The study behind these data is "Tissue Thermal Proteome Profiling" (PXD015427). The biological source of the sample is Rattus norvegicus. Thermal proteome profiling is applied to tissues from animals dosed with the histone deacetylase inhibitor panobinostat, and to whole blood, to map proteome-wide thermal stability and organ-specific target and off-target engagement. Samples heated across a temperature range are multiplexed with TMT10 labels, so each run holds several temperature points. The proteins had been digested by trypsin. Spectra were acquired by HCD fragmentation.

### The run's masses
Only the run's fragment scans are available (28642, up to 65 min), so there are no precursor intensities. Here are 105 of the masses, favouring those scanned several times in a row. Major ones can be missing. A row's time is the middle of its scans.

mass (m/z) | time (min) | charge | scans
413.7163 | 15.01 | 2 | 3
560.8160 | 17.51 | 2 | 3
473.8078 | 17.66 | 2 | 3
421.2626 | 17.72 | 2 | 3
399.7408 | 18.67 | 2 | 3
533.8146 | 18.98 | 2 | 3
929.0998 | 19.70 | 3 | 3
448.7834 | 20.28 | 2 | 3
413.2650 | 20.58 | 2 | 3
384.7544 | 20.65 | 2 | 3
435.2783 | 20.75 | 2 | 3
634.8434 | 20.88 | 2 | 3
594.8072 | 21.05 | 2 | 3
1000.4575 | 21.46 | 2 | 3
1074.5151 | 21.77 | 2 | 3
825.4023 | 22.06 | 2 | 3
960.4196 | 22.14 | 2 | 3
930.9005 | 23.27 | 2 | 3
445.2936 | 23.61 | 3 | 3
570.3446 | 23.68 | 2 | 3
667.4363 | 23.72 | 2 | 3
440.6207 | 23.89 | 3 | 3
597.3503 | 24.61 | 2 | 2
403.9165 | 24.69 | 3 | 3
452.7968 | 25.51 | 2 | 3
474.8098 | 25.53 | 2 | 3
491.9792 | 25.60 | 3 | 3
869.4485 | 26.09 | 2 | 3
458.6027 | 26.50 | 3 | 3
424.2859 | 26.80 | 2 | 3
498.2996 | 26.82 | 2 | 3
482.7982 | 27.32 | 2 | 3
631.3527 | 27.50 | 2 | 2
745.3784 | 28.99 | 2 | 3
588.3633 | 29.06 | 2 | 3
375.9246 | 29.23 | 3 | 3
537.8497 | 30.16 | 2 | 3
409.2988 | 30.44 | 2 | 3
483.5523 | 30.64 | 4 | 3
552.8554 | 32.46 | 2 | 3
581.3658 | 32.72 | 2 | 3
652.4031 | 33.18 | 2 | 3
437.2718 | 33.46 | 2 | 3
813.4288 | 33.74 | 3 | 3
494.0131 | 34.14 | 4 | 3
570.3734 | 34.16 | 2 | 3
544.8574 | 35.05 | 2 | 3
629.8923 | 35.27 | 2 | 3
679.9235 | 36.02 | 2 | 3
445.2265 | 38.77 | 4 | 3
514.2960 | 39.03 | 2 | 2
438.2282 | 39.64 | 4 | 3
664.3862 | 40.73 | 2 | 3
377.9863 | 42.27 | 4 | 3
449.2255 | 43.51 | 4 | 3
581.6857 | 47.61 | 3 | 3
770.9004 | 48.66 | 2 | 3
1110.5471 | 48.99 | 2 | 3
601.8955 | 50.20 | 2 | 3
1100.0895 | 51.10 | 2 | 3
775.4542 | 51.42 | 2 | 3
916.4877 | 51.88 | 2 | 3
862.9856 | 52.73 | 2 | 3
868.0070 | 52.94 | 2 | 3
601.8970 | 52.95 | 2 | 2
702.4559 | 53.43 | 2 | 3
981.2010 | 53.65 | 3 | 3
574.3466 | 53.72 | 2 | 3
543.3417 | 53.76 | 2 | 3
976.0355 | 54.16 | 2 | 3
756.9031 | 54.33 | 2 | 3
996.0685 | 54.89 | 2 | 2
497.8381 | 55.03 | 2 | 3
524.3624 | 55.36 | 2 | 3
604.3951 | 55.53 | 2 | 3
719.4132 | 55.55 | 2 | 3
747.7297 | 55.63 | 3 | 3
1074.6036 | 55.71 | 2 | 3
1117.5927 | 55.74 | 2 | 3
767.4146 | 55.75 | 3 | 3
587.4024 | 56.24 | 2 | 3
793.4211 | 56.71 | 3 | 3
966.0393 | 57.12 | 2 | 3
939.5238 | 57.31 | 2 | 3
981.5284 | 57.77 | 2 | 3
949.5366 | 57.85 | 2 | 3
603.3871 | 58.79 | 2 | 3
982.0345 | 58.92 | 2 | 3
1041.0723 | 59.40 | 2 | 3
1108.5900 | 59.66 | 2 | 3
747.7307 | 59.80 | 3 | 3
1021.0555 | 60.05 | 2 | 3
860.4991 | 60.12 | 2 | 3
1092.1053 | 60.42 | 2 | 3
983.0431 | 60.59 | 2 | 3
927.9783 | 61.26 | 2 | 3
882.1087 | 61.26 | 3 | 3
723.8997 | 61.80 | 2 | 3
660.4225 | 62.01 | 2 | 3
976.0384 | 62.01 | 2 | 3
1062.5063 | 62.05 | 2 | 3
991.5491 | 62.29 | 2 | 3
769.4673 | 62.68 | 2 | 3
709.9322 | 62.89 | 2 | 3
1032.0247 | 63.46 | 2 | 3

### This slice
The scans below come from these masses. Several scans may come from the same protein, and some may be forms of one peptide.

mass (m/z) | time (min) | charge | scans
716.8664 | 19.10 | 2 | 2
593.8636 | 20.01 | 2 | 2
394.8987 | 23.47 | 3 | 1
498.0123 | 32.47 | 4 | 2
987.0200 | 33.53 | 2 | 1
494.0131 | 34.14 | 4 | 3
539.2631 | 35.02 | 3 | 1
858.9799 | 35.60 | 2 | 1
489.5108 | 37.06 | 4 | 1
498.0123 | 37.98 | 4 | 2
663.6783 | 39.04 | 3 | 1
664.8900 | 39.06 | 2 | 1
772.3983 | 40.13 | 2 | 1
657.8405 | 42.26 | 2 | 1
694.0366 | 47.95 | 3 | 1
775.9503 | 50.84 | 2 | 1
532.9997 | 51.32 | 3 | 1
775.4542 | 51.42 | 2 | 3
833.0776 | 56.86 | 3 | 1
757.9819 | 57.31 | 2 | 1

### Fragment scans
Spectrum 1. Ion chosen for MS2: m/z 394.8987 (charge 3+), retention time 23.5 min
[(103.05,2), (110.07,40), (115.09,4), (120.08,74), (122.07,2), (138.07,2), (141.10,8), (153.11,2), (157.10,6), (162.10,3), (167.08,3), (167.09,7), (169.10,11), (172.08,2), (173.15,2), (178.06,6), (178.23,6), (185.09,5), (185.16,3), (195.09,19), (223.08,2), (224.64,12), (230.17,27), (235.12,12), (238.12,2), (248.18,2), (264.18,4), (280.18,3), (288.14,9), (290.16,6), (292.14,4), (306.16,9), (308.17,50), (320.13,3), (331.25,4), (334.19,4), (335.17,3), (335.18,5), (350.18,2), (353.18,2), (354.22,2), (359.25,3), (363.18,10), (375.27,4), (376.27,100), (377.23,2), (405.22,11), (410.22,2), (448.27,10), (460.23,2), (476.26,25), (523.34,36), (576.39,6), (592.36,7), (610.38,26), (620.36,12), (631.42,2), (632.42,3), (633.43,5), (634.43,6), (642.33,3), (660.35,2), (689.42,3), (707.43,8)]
Matched peaks: 376.27 y1 | 523.34 y2 | 610.38 y3 | 707.43 y4 | 354.22 y4++ | 308.17 b3 | 405.22 b4 | 476.26 b5 | 660.35 b7 | 359.25 y1-NH3 | 592.36 y3-H2O | 689.42 y4-H2O | 290.16 b3-H2O | 642.33 b7-H2O | 280.18 a3 | 448.27 a5 | 141.10 internal PA-CO | 157.10 internal PS-CO | 167.08 internal PS-H2O | 167.09 internal GH-CO | 169.10 internal PA | 185.09 internal PS | 195.09 internal GH | 235.12 internal HP | 292.14 internal GHP | 306.16 internal HPA | 353.18 internal PAPS | 363.18 internal GHPA | 110.07 H immonium | 120.08 F immonium | 230.17 whole tag
Call: IGHPAPSFK(tmt), probability 0.99
Source protein: Peroxiredoxin-1 (Prdx1, Q63716)

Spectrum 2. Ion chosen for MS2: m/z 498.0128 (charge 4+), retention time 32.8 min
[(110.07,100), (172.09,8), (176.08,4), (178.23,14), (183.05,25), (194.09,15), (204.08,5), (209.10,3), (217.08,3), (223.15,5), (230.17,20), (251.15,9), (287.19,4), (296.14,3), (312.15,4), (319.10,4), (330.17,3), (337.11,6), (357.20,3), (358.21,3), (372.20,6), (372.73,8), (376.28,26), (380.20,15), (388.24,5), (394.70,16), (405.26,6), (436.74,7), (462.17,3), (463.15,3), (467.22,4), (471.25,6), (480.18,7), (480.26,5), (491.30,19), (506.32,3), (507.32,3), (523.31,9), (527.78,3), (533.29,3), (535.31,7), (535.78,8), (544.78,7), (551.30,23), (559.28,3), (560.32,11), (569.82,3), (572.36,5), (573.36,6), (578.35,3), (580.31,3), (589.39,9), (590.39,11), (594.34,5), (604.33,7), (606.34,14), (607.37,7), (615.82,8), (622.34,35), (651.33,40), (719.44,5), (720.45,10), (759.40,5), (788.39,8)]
Matched peaks: 376.28 y1 | 491.30 y2 | 651.33 y3 | 788.39 y4 | 394.70 y4++ | 559.28 y7++ | 615.82 y8++ | 287.19 b1 | 388.24 b2 | 535.31 b3 | 606.34 b4 | 759.40 b5 | 380.20 b5++ | 436.74 b6++ | 480.26 b7++ | 544.78 b8++ | 471.25 b7-H2O++ | 535.78 b8-H2O++ | 507.32 a3 | 578.35 a4 | 217.08 internal SE | 223.15 internal LH-CO | 251.15 internal LH | 312.15 internal LSE-H2O | 330.17 internal LSE | 467.22 internal SELH | 110.07 H immonium | 230.17 whole tag
Call: (tmt)-GTFAH(ox)LSELHC(cam)DK(tmt), probability 0.50
Source protein: Hemoglobin subunit beta-1 (Hbb, P02091) (or a close relative), if the peptide is right

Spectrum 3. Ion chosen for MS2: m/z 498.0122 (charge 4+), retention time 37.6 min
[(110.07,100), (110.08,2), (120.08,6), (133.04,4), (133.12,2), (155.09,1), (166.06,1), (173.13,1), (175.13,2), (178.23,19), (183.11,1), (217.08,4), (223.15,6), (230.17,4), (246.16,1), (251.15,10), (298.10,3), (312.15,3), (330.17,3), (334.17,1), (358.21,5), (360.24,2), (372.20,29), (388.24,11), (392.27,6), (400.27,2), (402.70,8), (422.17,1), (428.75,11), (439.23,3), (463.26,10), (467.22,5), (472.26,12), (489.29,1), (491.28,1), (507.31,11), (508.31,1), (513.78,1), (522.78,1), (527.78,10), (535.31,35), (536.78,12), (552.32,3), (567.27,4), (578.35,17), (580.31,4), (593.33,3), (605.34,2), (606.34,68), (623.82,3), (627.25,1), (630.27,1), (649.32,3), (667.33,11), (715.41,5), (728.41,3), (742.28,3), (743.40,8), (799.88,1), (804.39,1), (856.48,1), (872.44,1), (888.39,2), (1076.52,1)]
Matched peaks: -
Call: no peptide assigned

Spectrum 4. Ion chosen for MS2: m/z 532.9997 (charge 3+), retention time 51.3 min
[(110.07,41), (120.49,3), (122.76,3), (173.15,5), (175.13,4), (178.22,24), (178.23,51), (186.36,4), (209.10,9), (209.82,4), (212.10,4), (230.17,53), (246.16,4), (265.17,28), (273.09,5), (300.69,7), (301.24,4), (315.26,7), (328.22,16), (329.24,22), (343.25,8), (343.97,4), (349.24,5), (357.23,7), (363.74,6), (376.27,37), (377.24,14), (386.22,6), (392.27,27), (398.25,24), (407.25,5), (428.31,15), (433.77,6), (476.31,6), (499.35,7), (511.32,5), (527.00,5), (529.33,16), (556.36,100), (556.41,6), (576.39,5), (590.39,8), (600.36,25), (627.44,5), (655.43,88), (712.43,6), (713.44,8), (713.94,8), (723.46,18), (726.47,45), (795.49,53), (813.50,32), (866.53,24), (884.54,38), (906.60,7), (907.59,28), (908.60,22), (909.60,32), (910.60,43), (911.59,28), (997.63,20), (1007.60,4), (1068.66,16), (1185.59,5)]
Matched peaks: 376.27 y1 | 529.33 y2 | 265.17 y2++ | 600.36 y3 | 300.69 y3++ | 713.44 y4 | 357.23 y4++ | 329.24 b1 | 428.31 b2 | 499.35 b3 | 556.36 b4 | 655.43 b5 | 726.47 b6 | 813.50 b7 | 884.54 b8 | 997.63 b9 | 1068.66 b10 | 795.49 b7-H2O | 866.53 b8-H2O | 301.24 a1 | 627.44 a5 | 527.00 prec-H2O+++ | 110.07 H immonium | 230.17 whole tag
Call: (tmt)-VVAGVASALAH(ox)K(tmt), probability 0.90
Source protein: Hemoglobin subunit beta-1 (Hbb, P02091) (or a close relative)

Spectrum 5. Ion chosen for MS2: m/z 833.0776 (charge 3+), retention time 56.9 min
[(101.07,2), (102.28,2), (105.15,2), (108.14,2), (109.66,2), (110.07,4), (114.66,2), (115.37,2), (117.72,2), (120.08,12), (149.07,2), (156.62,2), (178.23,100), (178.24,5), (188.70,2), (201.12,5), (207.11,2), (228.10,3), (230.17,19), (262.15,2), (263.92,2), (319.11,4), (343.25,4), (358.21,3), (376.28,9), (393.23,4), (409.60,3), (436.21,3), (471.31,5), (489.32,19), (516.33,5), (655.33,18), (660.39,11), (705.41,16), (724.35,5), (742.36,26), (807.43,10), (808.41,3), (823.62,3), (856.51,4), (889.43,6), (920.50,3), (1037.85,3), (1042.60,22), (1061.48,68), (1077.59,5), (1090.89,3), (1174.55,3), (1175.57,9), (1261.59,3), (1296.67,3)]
Matched peaks: 376.28 y1 | 489.32 y2 | 660.39 y4 | 807.43 y5 | 920.50 y6 | 393.23 b1 | 655.33 b3 | 742.36 b4 | 889.43 b5 | 1061.48 b7 | 1261.59 b9 | 471.31 y2-H2O | 856.51 y6-CH4SO | 724.35 b4-H2O | 201.12 internal LS | 228.10 internal NP(ox) | 319.11 internal M(ox)GN | 120.08 F immonium | 230.17 whole tag
Call: (tmt)-YFDSFGDLSSASAIM(ox)GNP(ox)K(tmt), probability 0.90
Source protein: Hemoglobin subunit beta-1 (Hbb, P02091) (or a close relative)

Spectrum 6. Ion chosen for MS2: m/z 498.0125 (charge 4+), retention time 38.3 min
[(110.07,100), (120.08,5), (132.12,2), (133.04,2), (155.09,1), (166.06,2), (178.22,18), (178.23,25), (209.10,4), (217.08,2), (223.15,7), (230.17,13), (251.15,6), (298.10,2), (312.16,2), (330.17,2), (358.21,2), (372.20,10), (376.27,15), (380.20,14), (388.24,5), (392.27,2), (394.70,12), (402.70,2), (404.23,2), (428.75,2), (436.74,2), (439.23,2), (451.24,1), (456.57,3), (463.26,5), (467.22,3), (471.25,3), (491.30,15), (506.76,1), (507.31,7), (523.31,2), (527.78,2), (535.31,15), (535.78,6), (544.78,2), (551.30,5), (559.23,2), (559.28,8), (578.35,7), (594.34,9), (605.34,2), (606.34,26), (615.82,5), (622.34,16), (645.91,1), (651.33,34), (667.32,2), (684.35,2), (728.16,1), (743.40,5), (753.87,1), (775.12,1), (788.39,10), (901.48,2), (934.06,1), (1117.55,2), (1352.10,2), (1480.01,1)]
Matched peaks: -
Call: not identified

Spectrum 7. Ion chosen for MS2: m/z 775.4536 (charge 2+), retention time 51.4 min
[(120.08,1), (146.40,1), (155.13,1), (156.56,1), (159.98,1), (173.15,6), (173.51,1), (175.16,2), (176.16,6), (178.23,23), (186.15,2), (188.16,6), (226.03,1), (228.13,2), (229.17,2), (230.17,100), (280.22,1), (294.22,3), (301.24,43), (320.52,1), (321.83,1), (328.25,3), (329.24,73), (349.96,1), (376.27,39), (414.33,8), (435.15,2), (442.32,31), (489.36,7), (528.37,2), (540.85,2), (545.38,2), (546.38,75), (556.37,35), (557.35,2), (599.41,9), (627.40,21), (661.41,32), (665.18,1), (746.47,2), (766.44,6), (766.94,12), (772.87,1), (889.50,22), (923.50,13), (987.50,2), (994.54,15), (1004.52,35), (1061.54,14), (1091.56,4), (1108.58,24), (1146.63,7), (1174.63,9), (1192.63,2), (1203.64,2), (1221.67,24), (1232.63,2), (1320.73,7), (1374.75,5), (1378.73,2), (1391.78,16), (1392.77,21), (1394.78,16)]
Matched peaks: 376.27 y1 | 489.36 y2 | 546.38 y3 | 661.41 y4 | 923.50 y6 | 994.54 y7 | 1108.58 y8 | 1221.67 y9 | 329.24 b1 | 442.32 b2 | 556.37 b3 | 627.40 b4 | 889.50 b6 | 1004.52 b7 | 1061.54 b8 | 1174.63 b9 | 1091.56 y8-NH3 | 987.50 b7-NH3 | 301.24 a1 | 414.33 a2 | 528.37 a3 | 599.41 a4 | 1146.63 a9 | 766.44 prec-H2O++ | 766.94 prec-NH3++ | 228.13 internal IN | 435.15 internal FDDG | 120.08 F immonium | 230.17 whole tag
Call: (tmt)-VINAFDDGLK(tmt), probability 0.99
Source protein: Hemoglobin subunit beta-1 (Hbb, P02091) (or a close relative)

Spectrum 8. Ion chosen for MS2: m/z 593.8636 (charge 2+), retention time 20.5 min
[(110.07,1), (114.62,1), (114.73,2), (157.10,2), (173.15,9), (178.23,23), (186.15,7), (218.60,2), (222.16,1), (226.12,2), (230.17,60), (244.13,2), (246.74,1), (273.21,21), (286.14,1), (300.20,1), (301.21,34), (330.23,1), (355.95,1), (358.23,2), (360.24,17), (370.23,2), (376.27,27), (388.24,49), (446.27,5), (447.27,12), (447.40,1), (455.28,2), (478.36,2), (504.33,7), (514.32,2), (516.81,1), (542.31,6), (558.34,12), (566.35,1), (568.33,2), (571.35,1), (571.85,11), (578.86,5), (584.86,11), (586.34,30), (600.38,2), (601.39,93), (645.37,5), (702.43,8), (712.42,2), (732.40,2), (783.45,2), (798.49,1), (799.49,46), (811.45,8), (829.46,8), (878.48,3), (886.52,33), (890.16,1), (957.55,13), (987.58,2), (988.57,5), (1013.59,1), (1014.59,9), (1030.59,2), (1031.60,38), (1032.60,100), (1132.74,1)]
Matched peaks: 376.27 y1 | 504.33 y2 | 601.39 y3 | 702.43 y4 | 799.49 y5 | 886.52 y6 | 301.21 b1 | 388.24 b2 | 586.34 b4 | 811.45 b6 | 370.23 b2-H2O | 568.33 b4-H2O | 273.21 a1 | 360.24 a2 | 558.34 a4 | 783.45 a6 | 584.86 prec-H2O++ | 226.12 internal PQ | 286.14 internal SPT | 230.17 whole tag
Call: (tmt)-ASPTPQK(tmt), probability 0.99
Source protein: Neuronal migration protein doublecortin (Dcx, Q9ESI7)

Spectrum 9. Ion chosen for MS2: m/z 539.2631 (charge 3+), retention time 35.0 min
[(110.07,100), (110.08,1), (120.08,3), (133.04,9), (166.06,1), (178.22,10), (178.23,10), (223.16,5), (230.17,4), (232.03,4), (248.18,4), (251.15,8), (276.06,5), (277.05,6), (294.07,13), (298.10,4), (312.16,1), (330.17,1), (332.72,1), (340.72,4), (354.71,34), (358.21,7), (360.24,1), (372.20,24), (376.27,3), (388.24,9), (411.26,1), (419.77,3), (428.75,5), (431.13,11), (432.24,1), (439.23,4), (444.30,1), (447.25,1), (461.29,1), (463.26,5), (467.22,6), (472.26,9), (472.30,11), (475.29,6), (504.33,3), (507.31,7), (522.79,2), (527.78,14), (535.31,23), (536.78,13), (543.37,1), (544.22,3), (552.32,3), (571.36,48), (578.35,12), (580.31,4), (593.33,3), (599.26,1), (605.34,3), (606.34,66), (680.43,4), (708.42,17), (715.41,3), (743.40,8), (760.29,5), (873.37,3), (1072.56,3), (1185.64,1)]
Matched peaks: 294.07 y2 | 431.13 y3 | 544.22 y4 | 760.29 y6 | 873.37 y7 | 388.24 b2 | 535.31 b3 | 606.34 b4 | 743.40 b5 | 372.20 b5++ | 428.75 b6++ | 472.26 b7++ | 1072.56 b8 | 536.78 b8++ | 1185.64 b9 | 593.33 b9++ | 276.06 y2-H2O | 463.26 b7-H2O++ | 527.78 b8-H2O++ | 360.24 a2 | 507.31 a3 | 578.35 a4 | 715.41 a5 | 223.16 internal HL-CO | 251.15 internal HL | 298.10 internal HC(cam) | 312.16 internal LSE-H2O | 330.17 internal LSE | 467.22 internal HLSE | 110.07 H immonium | 120.08 F immonium | 133.04 C(cam) immonium | 230.17 whole tag
Call: (tmt)-GTFAHLSELHC(cam)D, probability 0.99
Source protein: Hemoglobin subunit beta-1 (Hbb, P02091) (or a close relative)

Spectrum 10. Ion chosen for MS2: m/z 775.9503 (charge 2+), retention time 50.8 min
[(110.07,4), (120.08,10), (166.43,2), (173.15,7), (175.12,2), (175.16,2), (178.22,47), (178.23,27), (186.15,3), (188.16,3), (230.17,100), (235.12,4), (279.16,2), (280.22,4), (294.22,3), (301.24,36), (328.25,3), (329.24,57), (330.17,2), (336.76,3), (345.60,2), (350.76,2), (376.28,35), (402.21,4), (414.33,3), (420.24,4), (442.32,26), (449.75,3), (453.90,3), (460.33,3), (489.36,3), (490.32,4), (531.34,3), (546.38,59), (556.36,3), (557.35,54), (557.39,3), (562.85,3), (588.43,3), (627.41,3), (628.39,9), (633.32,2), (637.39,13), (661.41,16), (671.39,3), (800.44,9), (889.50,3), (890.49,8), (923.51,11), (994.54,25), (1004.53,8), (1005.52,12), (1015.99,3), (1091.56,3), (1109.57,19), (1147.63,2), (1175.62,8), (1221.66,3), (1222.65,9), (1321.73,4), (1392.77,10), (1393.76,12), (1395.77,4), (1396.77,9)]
Compared with scan 7, the neutral mass is about 0.99 Da heavier. Recurring here: scan 7's b1, b2, y1, y2, y3, y4, y6 and y7. Shifted by that mass: scan 7's b3 to 557.35, b4 to 628.39, b6 to 890.49, b7 to 1005.52, b9 to 1175.62.
Matched peaks: 376.28 y1 | 489.36 y2 | 546.38 y3 | 661.41 y4 | 923.51 y6 | 994.54 y7 | 1109.57 y8 | 1222.65 y9 | 329.24 b1 | 442.32 b2 | 557.35 b3 | 628.39 b4 | 890.49 b6 | 1005.52 b7 | 1175.62 b9 | 1091.56 y8-H2O | 301.24 a1 | 414.33 a2 | 1147.63 a9 | 120.08 F immonium | 230.17 whole tag
Call: (tmt)-VIN(deam)AFDDGLK(tmt), probability 0.90
Source protein: Hemoglobin subunit beta-1 (Hbb, P02091) (or a close relative)

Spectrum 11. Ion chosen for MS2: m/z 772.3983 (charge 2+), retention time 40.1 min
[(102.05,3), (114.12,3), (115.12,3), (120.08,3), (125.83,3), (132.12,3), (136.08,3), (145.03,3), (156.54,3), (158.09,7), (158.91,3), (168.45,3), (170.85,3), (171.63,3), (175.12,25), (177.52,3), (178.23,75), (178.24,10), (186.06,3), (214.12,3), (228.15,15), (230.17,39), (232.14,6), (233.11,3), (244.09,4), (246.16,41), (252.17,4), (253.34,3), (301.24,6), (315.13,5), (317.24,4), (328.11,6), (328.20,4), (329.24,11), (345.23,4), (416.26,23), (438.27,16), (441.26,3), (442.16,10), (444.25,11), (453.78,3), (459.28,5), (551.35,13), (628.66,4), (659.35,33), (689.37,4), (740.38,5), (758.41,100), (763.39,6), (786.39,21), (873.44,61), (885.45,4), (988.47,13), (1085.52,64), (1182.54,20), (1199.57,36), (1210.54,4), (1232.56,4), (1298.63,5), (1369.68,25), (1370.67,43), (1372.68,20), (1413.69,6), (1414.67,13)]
Matched peaks: -
Call: none found

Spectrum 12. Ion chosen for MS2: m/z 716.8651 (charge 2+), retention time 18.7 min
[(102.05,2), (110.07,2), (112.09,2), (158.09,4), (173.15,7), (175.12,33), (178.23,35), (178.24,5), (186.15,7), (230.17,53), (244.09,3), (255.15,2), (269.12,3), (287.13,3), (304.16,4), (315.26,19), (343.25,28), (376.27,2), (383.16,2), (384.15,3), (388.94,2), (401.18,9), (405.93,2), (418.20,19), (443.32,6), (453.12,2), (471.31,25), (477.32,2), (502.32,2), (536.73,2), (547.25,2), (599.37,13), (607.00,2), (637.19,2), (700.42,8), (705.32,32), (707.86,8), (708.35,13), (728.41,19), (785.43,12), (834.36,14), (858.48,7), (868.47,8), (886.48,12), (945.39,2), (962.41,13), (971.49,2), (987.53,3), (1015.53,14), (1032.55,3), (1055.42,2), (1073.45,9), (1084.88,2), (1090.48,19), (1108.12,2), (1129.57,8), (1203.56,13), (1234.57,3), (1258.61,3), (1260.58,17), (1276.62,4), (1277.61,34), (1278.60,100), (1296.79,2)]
Matched peaks: 175.12 y1 | 304.16 y2 | 418.20 y3 | 547.25 y4 | 705.32 y6 | 834.36 y7 | 962.41 y8 | 1090.48 y9 | 343.25 b1 | 471.31 b2 | 599.37 b3 | 728.41 b4 | 785.43 b5 | 886.48 b6 | 1015.53 b7 | 1129.57 b8 | 1258.61 b9 | 158.09 y1-NH3 | 287.13 y2-NH3 | 401.18 y3-NH3 | 945.39 y8-NH3 | 1073.45 y9-NH3 | 536.73 y9-H2O++ | 868.47 b6-H2O | 315.26 a1 | 443.32 a2 | 700.42 a4 | 858.48 a6 | 987.53 a7 | 707.86 prec-H2O++ | 708.35 prec-NH3++ | 244.09 internal EN | 102.05 E immonium | 112.09 R-NH3 immonium | 230.17 whole tag
Call: (tmt)-LQQEGTENER, probability 0.99
Source protein: Hook microtubule-tethering protein 1 (Hook1, A0ABK0LH30)

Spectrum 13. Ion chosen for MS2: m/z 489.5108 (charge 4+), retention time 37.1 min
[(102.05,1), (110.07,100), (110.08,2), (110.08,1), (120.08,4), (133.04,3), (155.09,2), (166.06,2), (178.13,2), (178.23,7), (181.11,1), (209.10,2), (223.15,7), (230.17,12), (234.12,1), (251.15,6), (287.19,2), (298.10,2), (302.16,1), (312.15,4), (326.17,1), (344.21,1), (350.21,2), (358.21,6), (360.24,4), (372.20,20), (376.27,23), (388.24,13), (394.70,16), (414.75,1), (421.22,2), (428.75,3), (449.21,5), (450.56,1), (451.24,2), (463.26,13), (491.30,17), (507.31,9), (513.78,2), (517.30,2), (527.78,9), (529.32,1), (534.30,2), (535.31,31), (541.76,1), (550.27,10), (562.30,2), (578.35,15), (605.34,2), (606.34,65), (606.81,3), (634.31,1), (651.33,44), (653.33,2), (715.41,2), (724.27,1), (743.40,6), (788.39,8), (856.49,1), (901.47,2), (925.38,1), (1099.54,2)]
Against scan 9, this peptide measures about 339.25 Da heavier. Recurring here: scan 9's b2, b3, b4, b5, b5++ and b6++. Moved by the same mass: that scan's y6 to 1099.54 (y7 here).
Matched peaks: 376.27 y1 | 491.30 y2 | 651.33 y3 | 326.17 y3++ | 788.39 y4 | 394.70 y4++ | 901.47 y5 | 451.24 y5++ | 1099.54 y7 | 550.27 y7++ | 606.81 y8++ | 450.56 y9+++ | 287.19 b1 | 388.24 b2 | 535.31 b3 | 606.34 b4 | 743.40 b5 | 372.20 b5++ | 856.49 b6 | 428.75 b6++ | 463.26 b7++ | 527.78 b8++ | 634.31 y3-NH3 | 541.76 y7-NH3++ | 517.30 b3-H2O | 360.24 a2 | 507.31 a3 | 578.35 a4 | 715.41 a5 | 181.11 internal AH-CO | 209.10 internal AH | 223.15 internal HL-CO | 251.15 internal HL | 298.10 internal HC(cam) | 312.15 internal LS(-h2o)E | 449.21 internal HLS(-h2o)E | 102.05 E immonium | 110.07 H immonium | 120.08 F immonium | 133.04 C(cam) immonium | 230.17 whole tag
Call: (tmt)-GTFAHLS(-h2o)ELHC(cam)DK(tmt), probability 0.85; alternatively (tmt)-GTFAHLSE(-h2o)LHC(cam)DK(tmt), probability 0.05
Same sequence; the site is what is uncertain.
Source protein: Hemoglobin subunit beta-1 (Hbb, P02091) (or a close relative)

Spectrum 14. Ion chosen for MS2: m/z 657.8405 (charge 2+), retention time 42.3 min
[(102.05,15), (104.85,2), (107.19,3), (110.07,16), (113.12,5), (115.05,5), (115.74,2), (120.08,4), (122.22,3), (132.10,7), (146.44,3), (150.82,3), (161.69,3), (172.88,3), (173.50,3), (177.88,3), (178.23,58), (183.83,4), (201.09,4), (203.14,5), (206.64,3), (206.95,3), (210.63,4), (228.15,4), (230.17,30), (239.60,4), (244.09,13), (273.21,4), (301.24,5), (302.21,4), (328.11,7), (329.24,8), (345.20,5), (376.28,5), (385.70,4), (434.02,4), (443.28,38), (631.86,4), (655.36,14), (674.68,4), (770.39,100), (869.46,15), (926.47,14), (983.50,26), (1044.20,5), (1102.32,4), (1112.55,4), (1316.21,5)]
Matched peaks: 132.10 y1 | 203.14 y2 | 329.24 b1 | 443.28 b2 | 655.36 b4 | 770.39 b5 | 869.46 b6 | 926.47 b7 | 983.50 b8 | 301.24 a1 | 115.05 internal GG | 201.09 internal EA | 244.09 internal GGE | 328.11 internal PDD | 102.05 E immonium | 230.17 whole tag
Call: (tmt)-VNPDDVGGEAL, probability 0.99
Source protein: Hemoglobin subunit beta-1 (Hbb, P02091) (or a close relative)

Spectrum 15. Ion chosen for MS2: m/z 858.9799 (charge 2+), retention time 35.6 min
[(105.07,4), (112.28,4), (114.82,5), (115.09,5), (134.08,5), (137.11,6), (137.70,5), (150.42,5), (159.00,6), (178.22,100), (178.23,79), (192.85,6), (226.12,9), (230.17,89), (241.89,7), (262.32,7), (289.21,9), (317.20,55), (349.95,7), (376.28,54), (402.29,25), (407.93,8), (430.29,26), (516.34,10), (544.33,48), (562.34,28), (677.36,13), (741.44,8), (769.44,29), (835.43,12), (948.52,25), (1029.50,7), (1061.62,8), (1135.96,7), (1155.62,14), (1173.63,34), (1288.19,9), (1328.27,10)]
Matched peaks: 376.28 y1 | 562.34 y3 | 677.36 y4 | 835.43 y6 | 948.52 y7 | 1173.63 y9 | 317.20 b1 | 430.29 b2 | 544.33 b3 | 769.44 b5 | 1155.62 b9 | 289.21 a1 | 402.29 a2 | 516.34 a3 | 741.44 a5 | 226.12 internal PQ | 230.17 whole tag
Call: (tmt)-SLNPQLGTDADK(tmt), probability 0.99
Source protein: L-lactate dehydrogenase A chain (Ldha, P04642)

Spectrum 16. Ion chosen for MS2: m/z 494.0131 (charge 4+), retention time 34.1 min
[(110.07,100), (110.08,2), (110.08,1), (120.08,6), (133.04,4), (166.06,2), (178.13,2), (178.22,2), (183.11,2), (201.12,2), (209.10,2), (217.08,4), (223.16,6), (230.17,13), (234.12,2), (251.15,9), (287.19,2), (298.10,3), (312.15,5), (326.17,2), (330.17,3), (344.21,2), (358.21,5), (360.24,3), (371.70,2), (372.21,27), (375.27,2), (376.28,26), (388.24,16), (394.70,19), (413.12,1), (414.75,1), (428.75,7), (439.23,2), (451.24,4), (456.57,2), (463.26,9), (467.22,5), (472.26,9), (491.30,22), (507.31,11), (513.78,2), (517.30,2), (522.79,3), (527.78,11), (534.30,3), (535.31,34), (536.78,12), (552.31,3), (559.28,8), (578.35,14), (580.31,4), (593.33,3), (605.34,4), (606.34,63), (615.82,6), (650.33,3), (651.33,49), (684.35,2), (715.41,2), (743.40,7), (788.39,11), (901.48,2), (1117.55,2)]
Compared with scan 13, the neutral mass is about 18.01 Da heavier. The peaks in common include scan 13's y1, y2, y3, y3++, y4, y4++, y5 and y5++. Shifted by that mass, divided by the ion's charge: scan 13's b7++ to 472.26, b8++ to 536.78, y7 to 1117.55, y7++ to 559.28, y8++ to 615.82.
Matched peaks: 376.28 y1 | 491.30 y2 | 651.33 y3 | 326.17 y3++ | 788.39 y4 | 394.70 y4++ | 901.48 y5 | 451.24 y5++ | 1117.55 y7 | 559.28 y7++ | 615.82 y8++ | 684.35 y9++ | 456.57 y9+++ | 287.19 b1 | 388.24 b2 | 535.31 b3 | 606.34 b4 | 743.40 b5 | 372.21 b5++ | 428.75 b6++ | 472.26 b7++ | 536.78 b8++ | 593.33 b9++ | 517.30 b3-H2O | 463.26 b7-H2O++ | 527.78 b8-H2O++ | 360.24 a2 | 507.31 a3 | 578.35 a4 | 715.41 a5 | 183.11 internal LS-H2O | 201.12 internal LS | 209.10 internal AH | 217.08 internal SE | 223.16 internal HL-CO | 251.15 internal HL | 298.10 internal HC(cam) | 312.15 internal LSE-H2O | 330.17 internal LSE | 413.12 internal HC(cam)D | 467.22 internal HLSE | 110.07 H immonium | 120.08 F immonium | 133.04 C(cam) immonium | 230.17 whole tag
Call: (tmt)-GTFAHLSELHC(cam)DK(tmt), probability 0.99
Source protein: Hemoglobin subunit beta-1 (Hbb, P02091) (or a close relative)

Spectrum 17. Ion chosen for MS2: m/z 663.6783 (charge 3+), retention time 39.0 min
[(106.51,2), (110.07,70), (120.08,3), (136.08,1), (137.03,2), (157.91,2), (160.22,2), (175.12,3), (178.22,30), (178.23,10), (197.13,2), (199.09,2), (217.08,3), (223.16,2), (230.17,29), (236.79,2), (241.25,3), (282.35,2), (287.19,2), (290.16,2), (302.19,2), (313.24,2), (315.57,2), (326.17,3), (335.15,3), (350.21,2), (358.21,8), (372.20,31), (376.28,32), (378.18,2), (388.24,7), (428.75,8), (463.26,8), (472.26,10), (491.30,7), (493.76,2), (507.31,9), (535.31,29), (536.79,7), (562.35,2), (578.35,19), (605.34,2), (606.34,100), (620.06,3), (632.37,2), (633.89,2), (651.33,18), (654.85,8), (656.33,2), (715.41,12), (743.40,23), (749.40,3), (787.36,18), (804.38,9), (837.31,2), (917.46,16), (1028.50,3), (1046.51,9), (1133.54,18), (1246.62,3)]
Compared with scan 16, the neutral mass is about 15.99 Da heavier. Recurring here: that scan's b5++, b6++, b7++, b8++, y1, y2, y3 and y3++. Shifted by that mass: that scan's y4 to 804.38, y5 to 917.46, y7 to 1133.54.
Matched peaks: 376.28 y1 | 491.30 y2 | 651.33 y3 | 326.17 y3++ | 804.38 y4 | 917.46 y5 | 1046.51 y6 | 1133.54 y7 | 1246.62 y8 | 287.19 b1 | 388.24 b2 | 535.31 b3 | 606.34 b4 | 743.40 b5 | 372.20 b5++ | 428.75 b6++ | 472.26 b7++ | 536.79 b8++ | 787.36 y4-NH3 | 1028.50 y6-H2O | 463.26 b7-H2O++ | 507.31 a3 | 578.35 a4 | 715.41 a5 | 217.08 internal SE | 110.07 H immonium | 120.08 F immonium | 230.17 whole tag
Call: (tmt)-GTFAHLSELH(ox)C(cam)DK(tmt), probability 0.90
Source protein: Hemoglobin subunit beta-1 (Hbb, P02091) (or a close relative)

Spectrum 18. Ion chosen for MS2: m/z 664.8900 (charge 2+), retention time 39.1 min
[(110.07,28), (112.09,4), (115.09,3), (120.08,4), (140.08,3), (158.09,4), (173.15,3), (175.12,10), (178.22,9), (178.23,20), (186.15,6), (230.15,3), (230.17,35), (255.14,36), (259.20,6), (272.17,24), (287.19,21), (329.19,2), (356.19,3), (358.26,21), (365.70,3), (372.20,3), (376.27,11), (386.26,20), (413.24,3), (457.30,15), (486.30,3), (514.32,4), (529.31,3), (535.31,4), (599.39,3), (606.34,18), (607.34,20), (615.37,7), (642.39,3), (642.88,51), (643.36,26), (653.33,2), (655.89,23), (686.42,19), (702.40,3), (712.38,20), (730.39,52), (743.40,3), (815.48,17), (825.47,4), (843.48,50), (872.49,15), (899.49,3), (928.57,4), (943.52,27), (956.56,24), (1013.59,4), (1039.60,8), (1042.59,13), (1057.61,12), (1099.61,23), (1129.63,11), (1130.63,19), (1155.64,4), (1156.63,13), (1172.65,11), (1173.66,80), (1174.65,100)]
Matched peaks: 175.12 y1 | 272.17 y2 | 486.30 y4 | 599.39 y5 | 686.42 y6 | 872.49 y8 | 943.52 y9 | 1042.59 y10 | 287.19 b1 | 386.26 b2 | 457.30 b3 | 514.32 b4 | 643.36 b5 | 730.39 b6 | 843.48 b7 | 956.56 b8 | 1057.61 b9 | 158.09 y1-NH3 | 255.14 y2-NH3 | 356.19 y3-NH3 | 712.38 b6-H2O | 825.47 b7-H2O | 1039.60 b9-H2O | 259.20 a1 | 358.26 a2 | 615.37 a5 | 702.40 a6 | 815.48 a7 | 928.57 a8 | 655.89 prec-H2O++ | 112.09 R-NH3 immonium | 230.17 whole tag
Call: (tmt)-GVAGESLLTPR, probability 0.99
Source protein: Phospholipase ABHD3 (Abhd3, D4A3D4)

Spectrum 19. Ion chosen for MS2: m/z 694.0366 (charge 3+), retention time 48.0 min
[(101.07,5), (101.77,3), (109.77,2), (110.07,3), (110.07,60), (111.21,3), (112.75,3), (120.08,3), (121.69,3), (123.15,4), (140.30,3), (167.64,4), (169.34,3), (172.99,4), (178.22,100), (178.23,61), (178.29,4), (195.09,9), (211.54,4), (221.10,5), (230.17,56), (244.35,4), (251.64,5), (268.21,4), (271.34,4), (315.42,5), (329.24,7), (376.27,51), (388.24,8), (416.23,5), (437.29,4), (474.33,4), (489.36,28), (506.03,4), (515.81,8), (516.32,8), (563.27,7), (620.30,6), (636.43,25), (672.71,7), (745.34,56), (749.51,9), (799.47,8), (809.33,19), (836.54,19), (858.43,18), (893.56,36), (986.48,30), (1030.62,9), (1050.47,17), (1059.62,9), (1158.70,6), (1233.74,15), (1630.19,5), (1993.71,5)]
Matched peaks: 376.27 y1 | 489.36 y2 | 636.43 y3 | 749.51 y4 | 836.54 y5 | 893.56 y6 | 1030.62 y7 | 515.81 y7++ | 416.23 b2 | 563.27 b3 | 809.33 b5 | 1050.47 b7 | 745.34 b5-CH4SO | 858.43 b6-CH4SO | 986.48 b7-CH4SO | 388.24 a2 | 672.71 prec-CH4SO+++ | 101.07 Q immonium | 110.07 H immonium | 120.08 F immonium | 230.17 whole tag | 516.32 y7++ 13C
Call: (tmt)-GEM(ox)MDLQHGSLFLK(tmt), probability 0.95
Source protein: L-lactate dehydrogenase A chain (Ldha, P04642)

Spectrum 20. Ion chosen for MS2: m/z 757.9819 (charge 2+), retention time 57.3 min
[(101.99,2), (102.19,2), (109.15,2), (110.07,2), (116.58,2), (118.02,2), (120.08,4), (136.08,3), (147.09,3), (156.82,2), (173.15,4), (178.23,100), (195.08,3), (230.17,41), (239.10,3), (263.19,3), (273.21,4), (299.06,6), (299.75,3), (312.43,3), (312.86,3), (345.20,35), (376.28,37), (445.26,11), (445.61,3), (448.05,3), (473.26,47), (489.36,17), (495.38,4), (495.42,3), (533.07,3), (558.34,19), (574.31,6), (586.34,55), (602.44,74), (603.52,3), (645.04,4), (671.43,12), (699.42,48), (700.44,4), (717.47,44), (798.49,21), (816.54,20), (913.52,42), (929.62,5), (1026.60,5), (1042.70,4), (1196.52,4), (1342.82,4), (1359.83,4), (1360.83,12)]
Matched peaks: 376.28 y1 | 489.36 y2 | 602.44 y3 | 717.47 y4 | 816.54 y5 | 929.62 y6 | 1042.70 y7 | 345.20 b1 | 473.26 b2 | 586.34 b3 | 699.42 b4 | 798.49 b5 | 913.52 b6 | 1026.60 b7 | 700.44 y4-NH3 | 445.26 a2 | 558.34 a3 | 671.43 a4 | 230.17 whole tag
Call: (tmt)-DQLIVN(deam)LLK(tmt), probability 0.99
Source protein: L-lactate dehydrogenase A chain (Ldha, P04642)

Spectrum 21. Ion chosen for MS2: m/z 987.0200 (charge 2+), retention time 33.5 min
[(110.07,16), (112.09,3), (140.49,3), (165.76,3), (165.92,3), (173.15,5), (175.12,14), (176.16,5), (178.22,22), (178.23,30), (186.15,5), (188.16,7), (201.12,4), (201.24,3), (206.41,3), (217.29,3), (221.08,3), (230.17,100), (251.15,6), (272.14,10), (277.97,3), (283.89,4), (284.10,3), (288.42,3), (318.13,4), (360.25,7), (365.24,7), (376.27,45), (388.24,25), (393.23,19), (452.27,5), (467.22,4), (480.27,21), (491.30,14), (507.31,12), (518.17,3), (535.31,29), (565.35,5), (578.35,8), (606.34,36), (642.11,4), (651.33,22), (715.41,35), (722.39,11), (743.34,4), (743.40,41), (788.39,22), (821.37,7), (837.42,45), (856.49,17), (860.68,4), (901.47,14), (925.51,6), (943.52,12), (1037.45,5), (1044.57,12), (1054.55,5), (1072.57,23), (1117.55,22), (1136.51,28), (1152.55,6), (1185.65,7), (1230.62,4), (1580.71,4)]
Same neutral mass as scan 16, at another charge. The peaks in common include scan 16's b4, b5, y1, y2, y3, y4, y5 and y7.
Matched peaks: 376.27 y1 | 491.30 y2 | 651.33 y3 | 788.39 y4 | 901.47 y5 | 1117.55 y7 | 1230.62 y8 | 388.24 b2 | 535.31 b3 | 606.34 b4 | 743.40 b5 | 856.49 b6 | 943.52 b7 | 1072.57 b8 | 1185.65 b9 | 925.51 b7-H2O | 1054.55 b8-H2O | 360.25 a2 | 507.31 a3 | 578.35 a4 | 715.41 a5 | 1044.57 a8 | 201.12 internal LS | 251.15 internal HL | 467.22 internal HLSE | 110.07 H immonium | 230.17 whole tag
Call: (tmt)-GTFAHLSELHC(cam)DK(tmt), probability 0.99
Source protein: Hemoglobin subunit beta-1 (Hbb, P02091) (or a close relative)
Another precursor seems to contribute: (tmt)-YSLEDVSETSEQSNR (2+, m/z 986.97): 175.12 y1 | 480.27 b2 | 722.39 b4 | 821.37 y7 | 837.42 b5 | 1037.45 y9 | 1136.51 y10 | 1580.71 y14

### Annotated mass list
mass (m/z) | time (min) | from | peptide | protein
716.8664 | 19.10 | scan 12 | (tmt)-LQQEGTENER | Hook1
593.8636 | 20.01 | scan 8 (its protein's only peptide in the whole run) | (tmt)-ASPTPQK(tmt) | Dcx (rests on one peptide)
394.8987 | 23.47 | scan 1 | IGHPAPSFK(tmt) | Prdx1
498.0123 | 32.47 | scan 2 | (tmt)-GTFAH(ox)LSELHC(cam)DK(tmt) (only a guess) | Hbb (or a close relative), if the peptide is right
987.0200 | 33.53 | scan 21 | (tmt)-GTFAHLSELHC(cam)DK(tmt) | Hbb (or a close relative)
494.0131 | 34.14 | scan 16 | (tmt)-GTFAHLSELHC(cam)DK(tmt) | Hbb (or a close relative)
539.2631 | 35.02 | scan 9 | (tmt)-GTFAHLSELHC(cam)D | Hbb (or a close relative)
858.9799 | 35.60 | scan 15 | (tmt)-SLNPQLGTDADK(tmt) | Ldha
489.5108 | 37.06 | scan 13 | (tmt)-GTFAHLS(-h2o)ELHC(cam)DK(tmt) (site uncertain) | Hbb (or a close relative)
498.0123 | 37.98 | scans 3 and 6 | no label | -
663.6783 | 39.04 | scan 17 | (tmt)-GTFAHLSELH(ox)C(cam)DK(tmt) | Hbb (or a close relative)
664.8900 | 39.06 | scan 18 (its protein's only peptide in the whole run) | (tmt)-GVAGESLLTPR | Abhd3 (rests on one peptide)
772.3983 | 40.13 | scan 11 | no label | -
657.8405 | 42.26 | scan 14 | (tmt)-VNPDDVGGEAL | Hbb (or a close relative)
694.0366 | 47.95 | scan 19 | (tmt)-GEM(ox)MDLQHGSLFLK(tmt) | Ldha
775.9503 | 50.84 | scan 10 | (tmt)-VIN(deam)AFDDGLK(tmt) | Hbb (or a close relative)
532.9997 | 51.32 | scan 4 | (tmt)-VVAGVASALAH(ox)K(tmt) | Hbb (or a close relative)
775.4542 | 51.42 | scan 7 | (tmt)-VINAFDDGLK(tmt) | Hbb (or a close relative)
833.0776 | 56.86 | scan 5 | (tmt)-YFDSFGDLSSASAIM(ox)GNP(ox)K(tmt) | Hbb (or a close relative)
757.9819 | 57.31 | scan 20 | (tmt)-DQLIVN(deam)LLK(tmt) | Ldha

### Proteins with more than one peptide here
- Scans 4, 5, 7, 9, 10, 13, 14, 16, 17 and 21: 6 peptides of Hemoglobin subunit beta-1 (Hbb, P02091). These scans cover residues 19-29, 42-60, 68-77, 84-96 and 134-145 of its 147 residues. 4 of the peptides could also come from a close relative. Scan 2 may belong here too.
- Scans 15, 19 and 20: 3 peptides of L-lactate dehydrogenase A chain (Ldha, P04642). These scans cover residues 6-14, 60-73 and 213-224 of its 332 residues.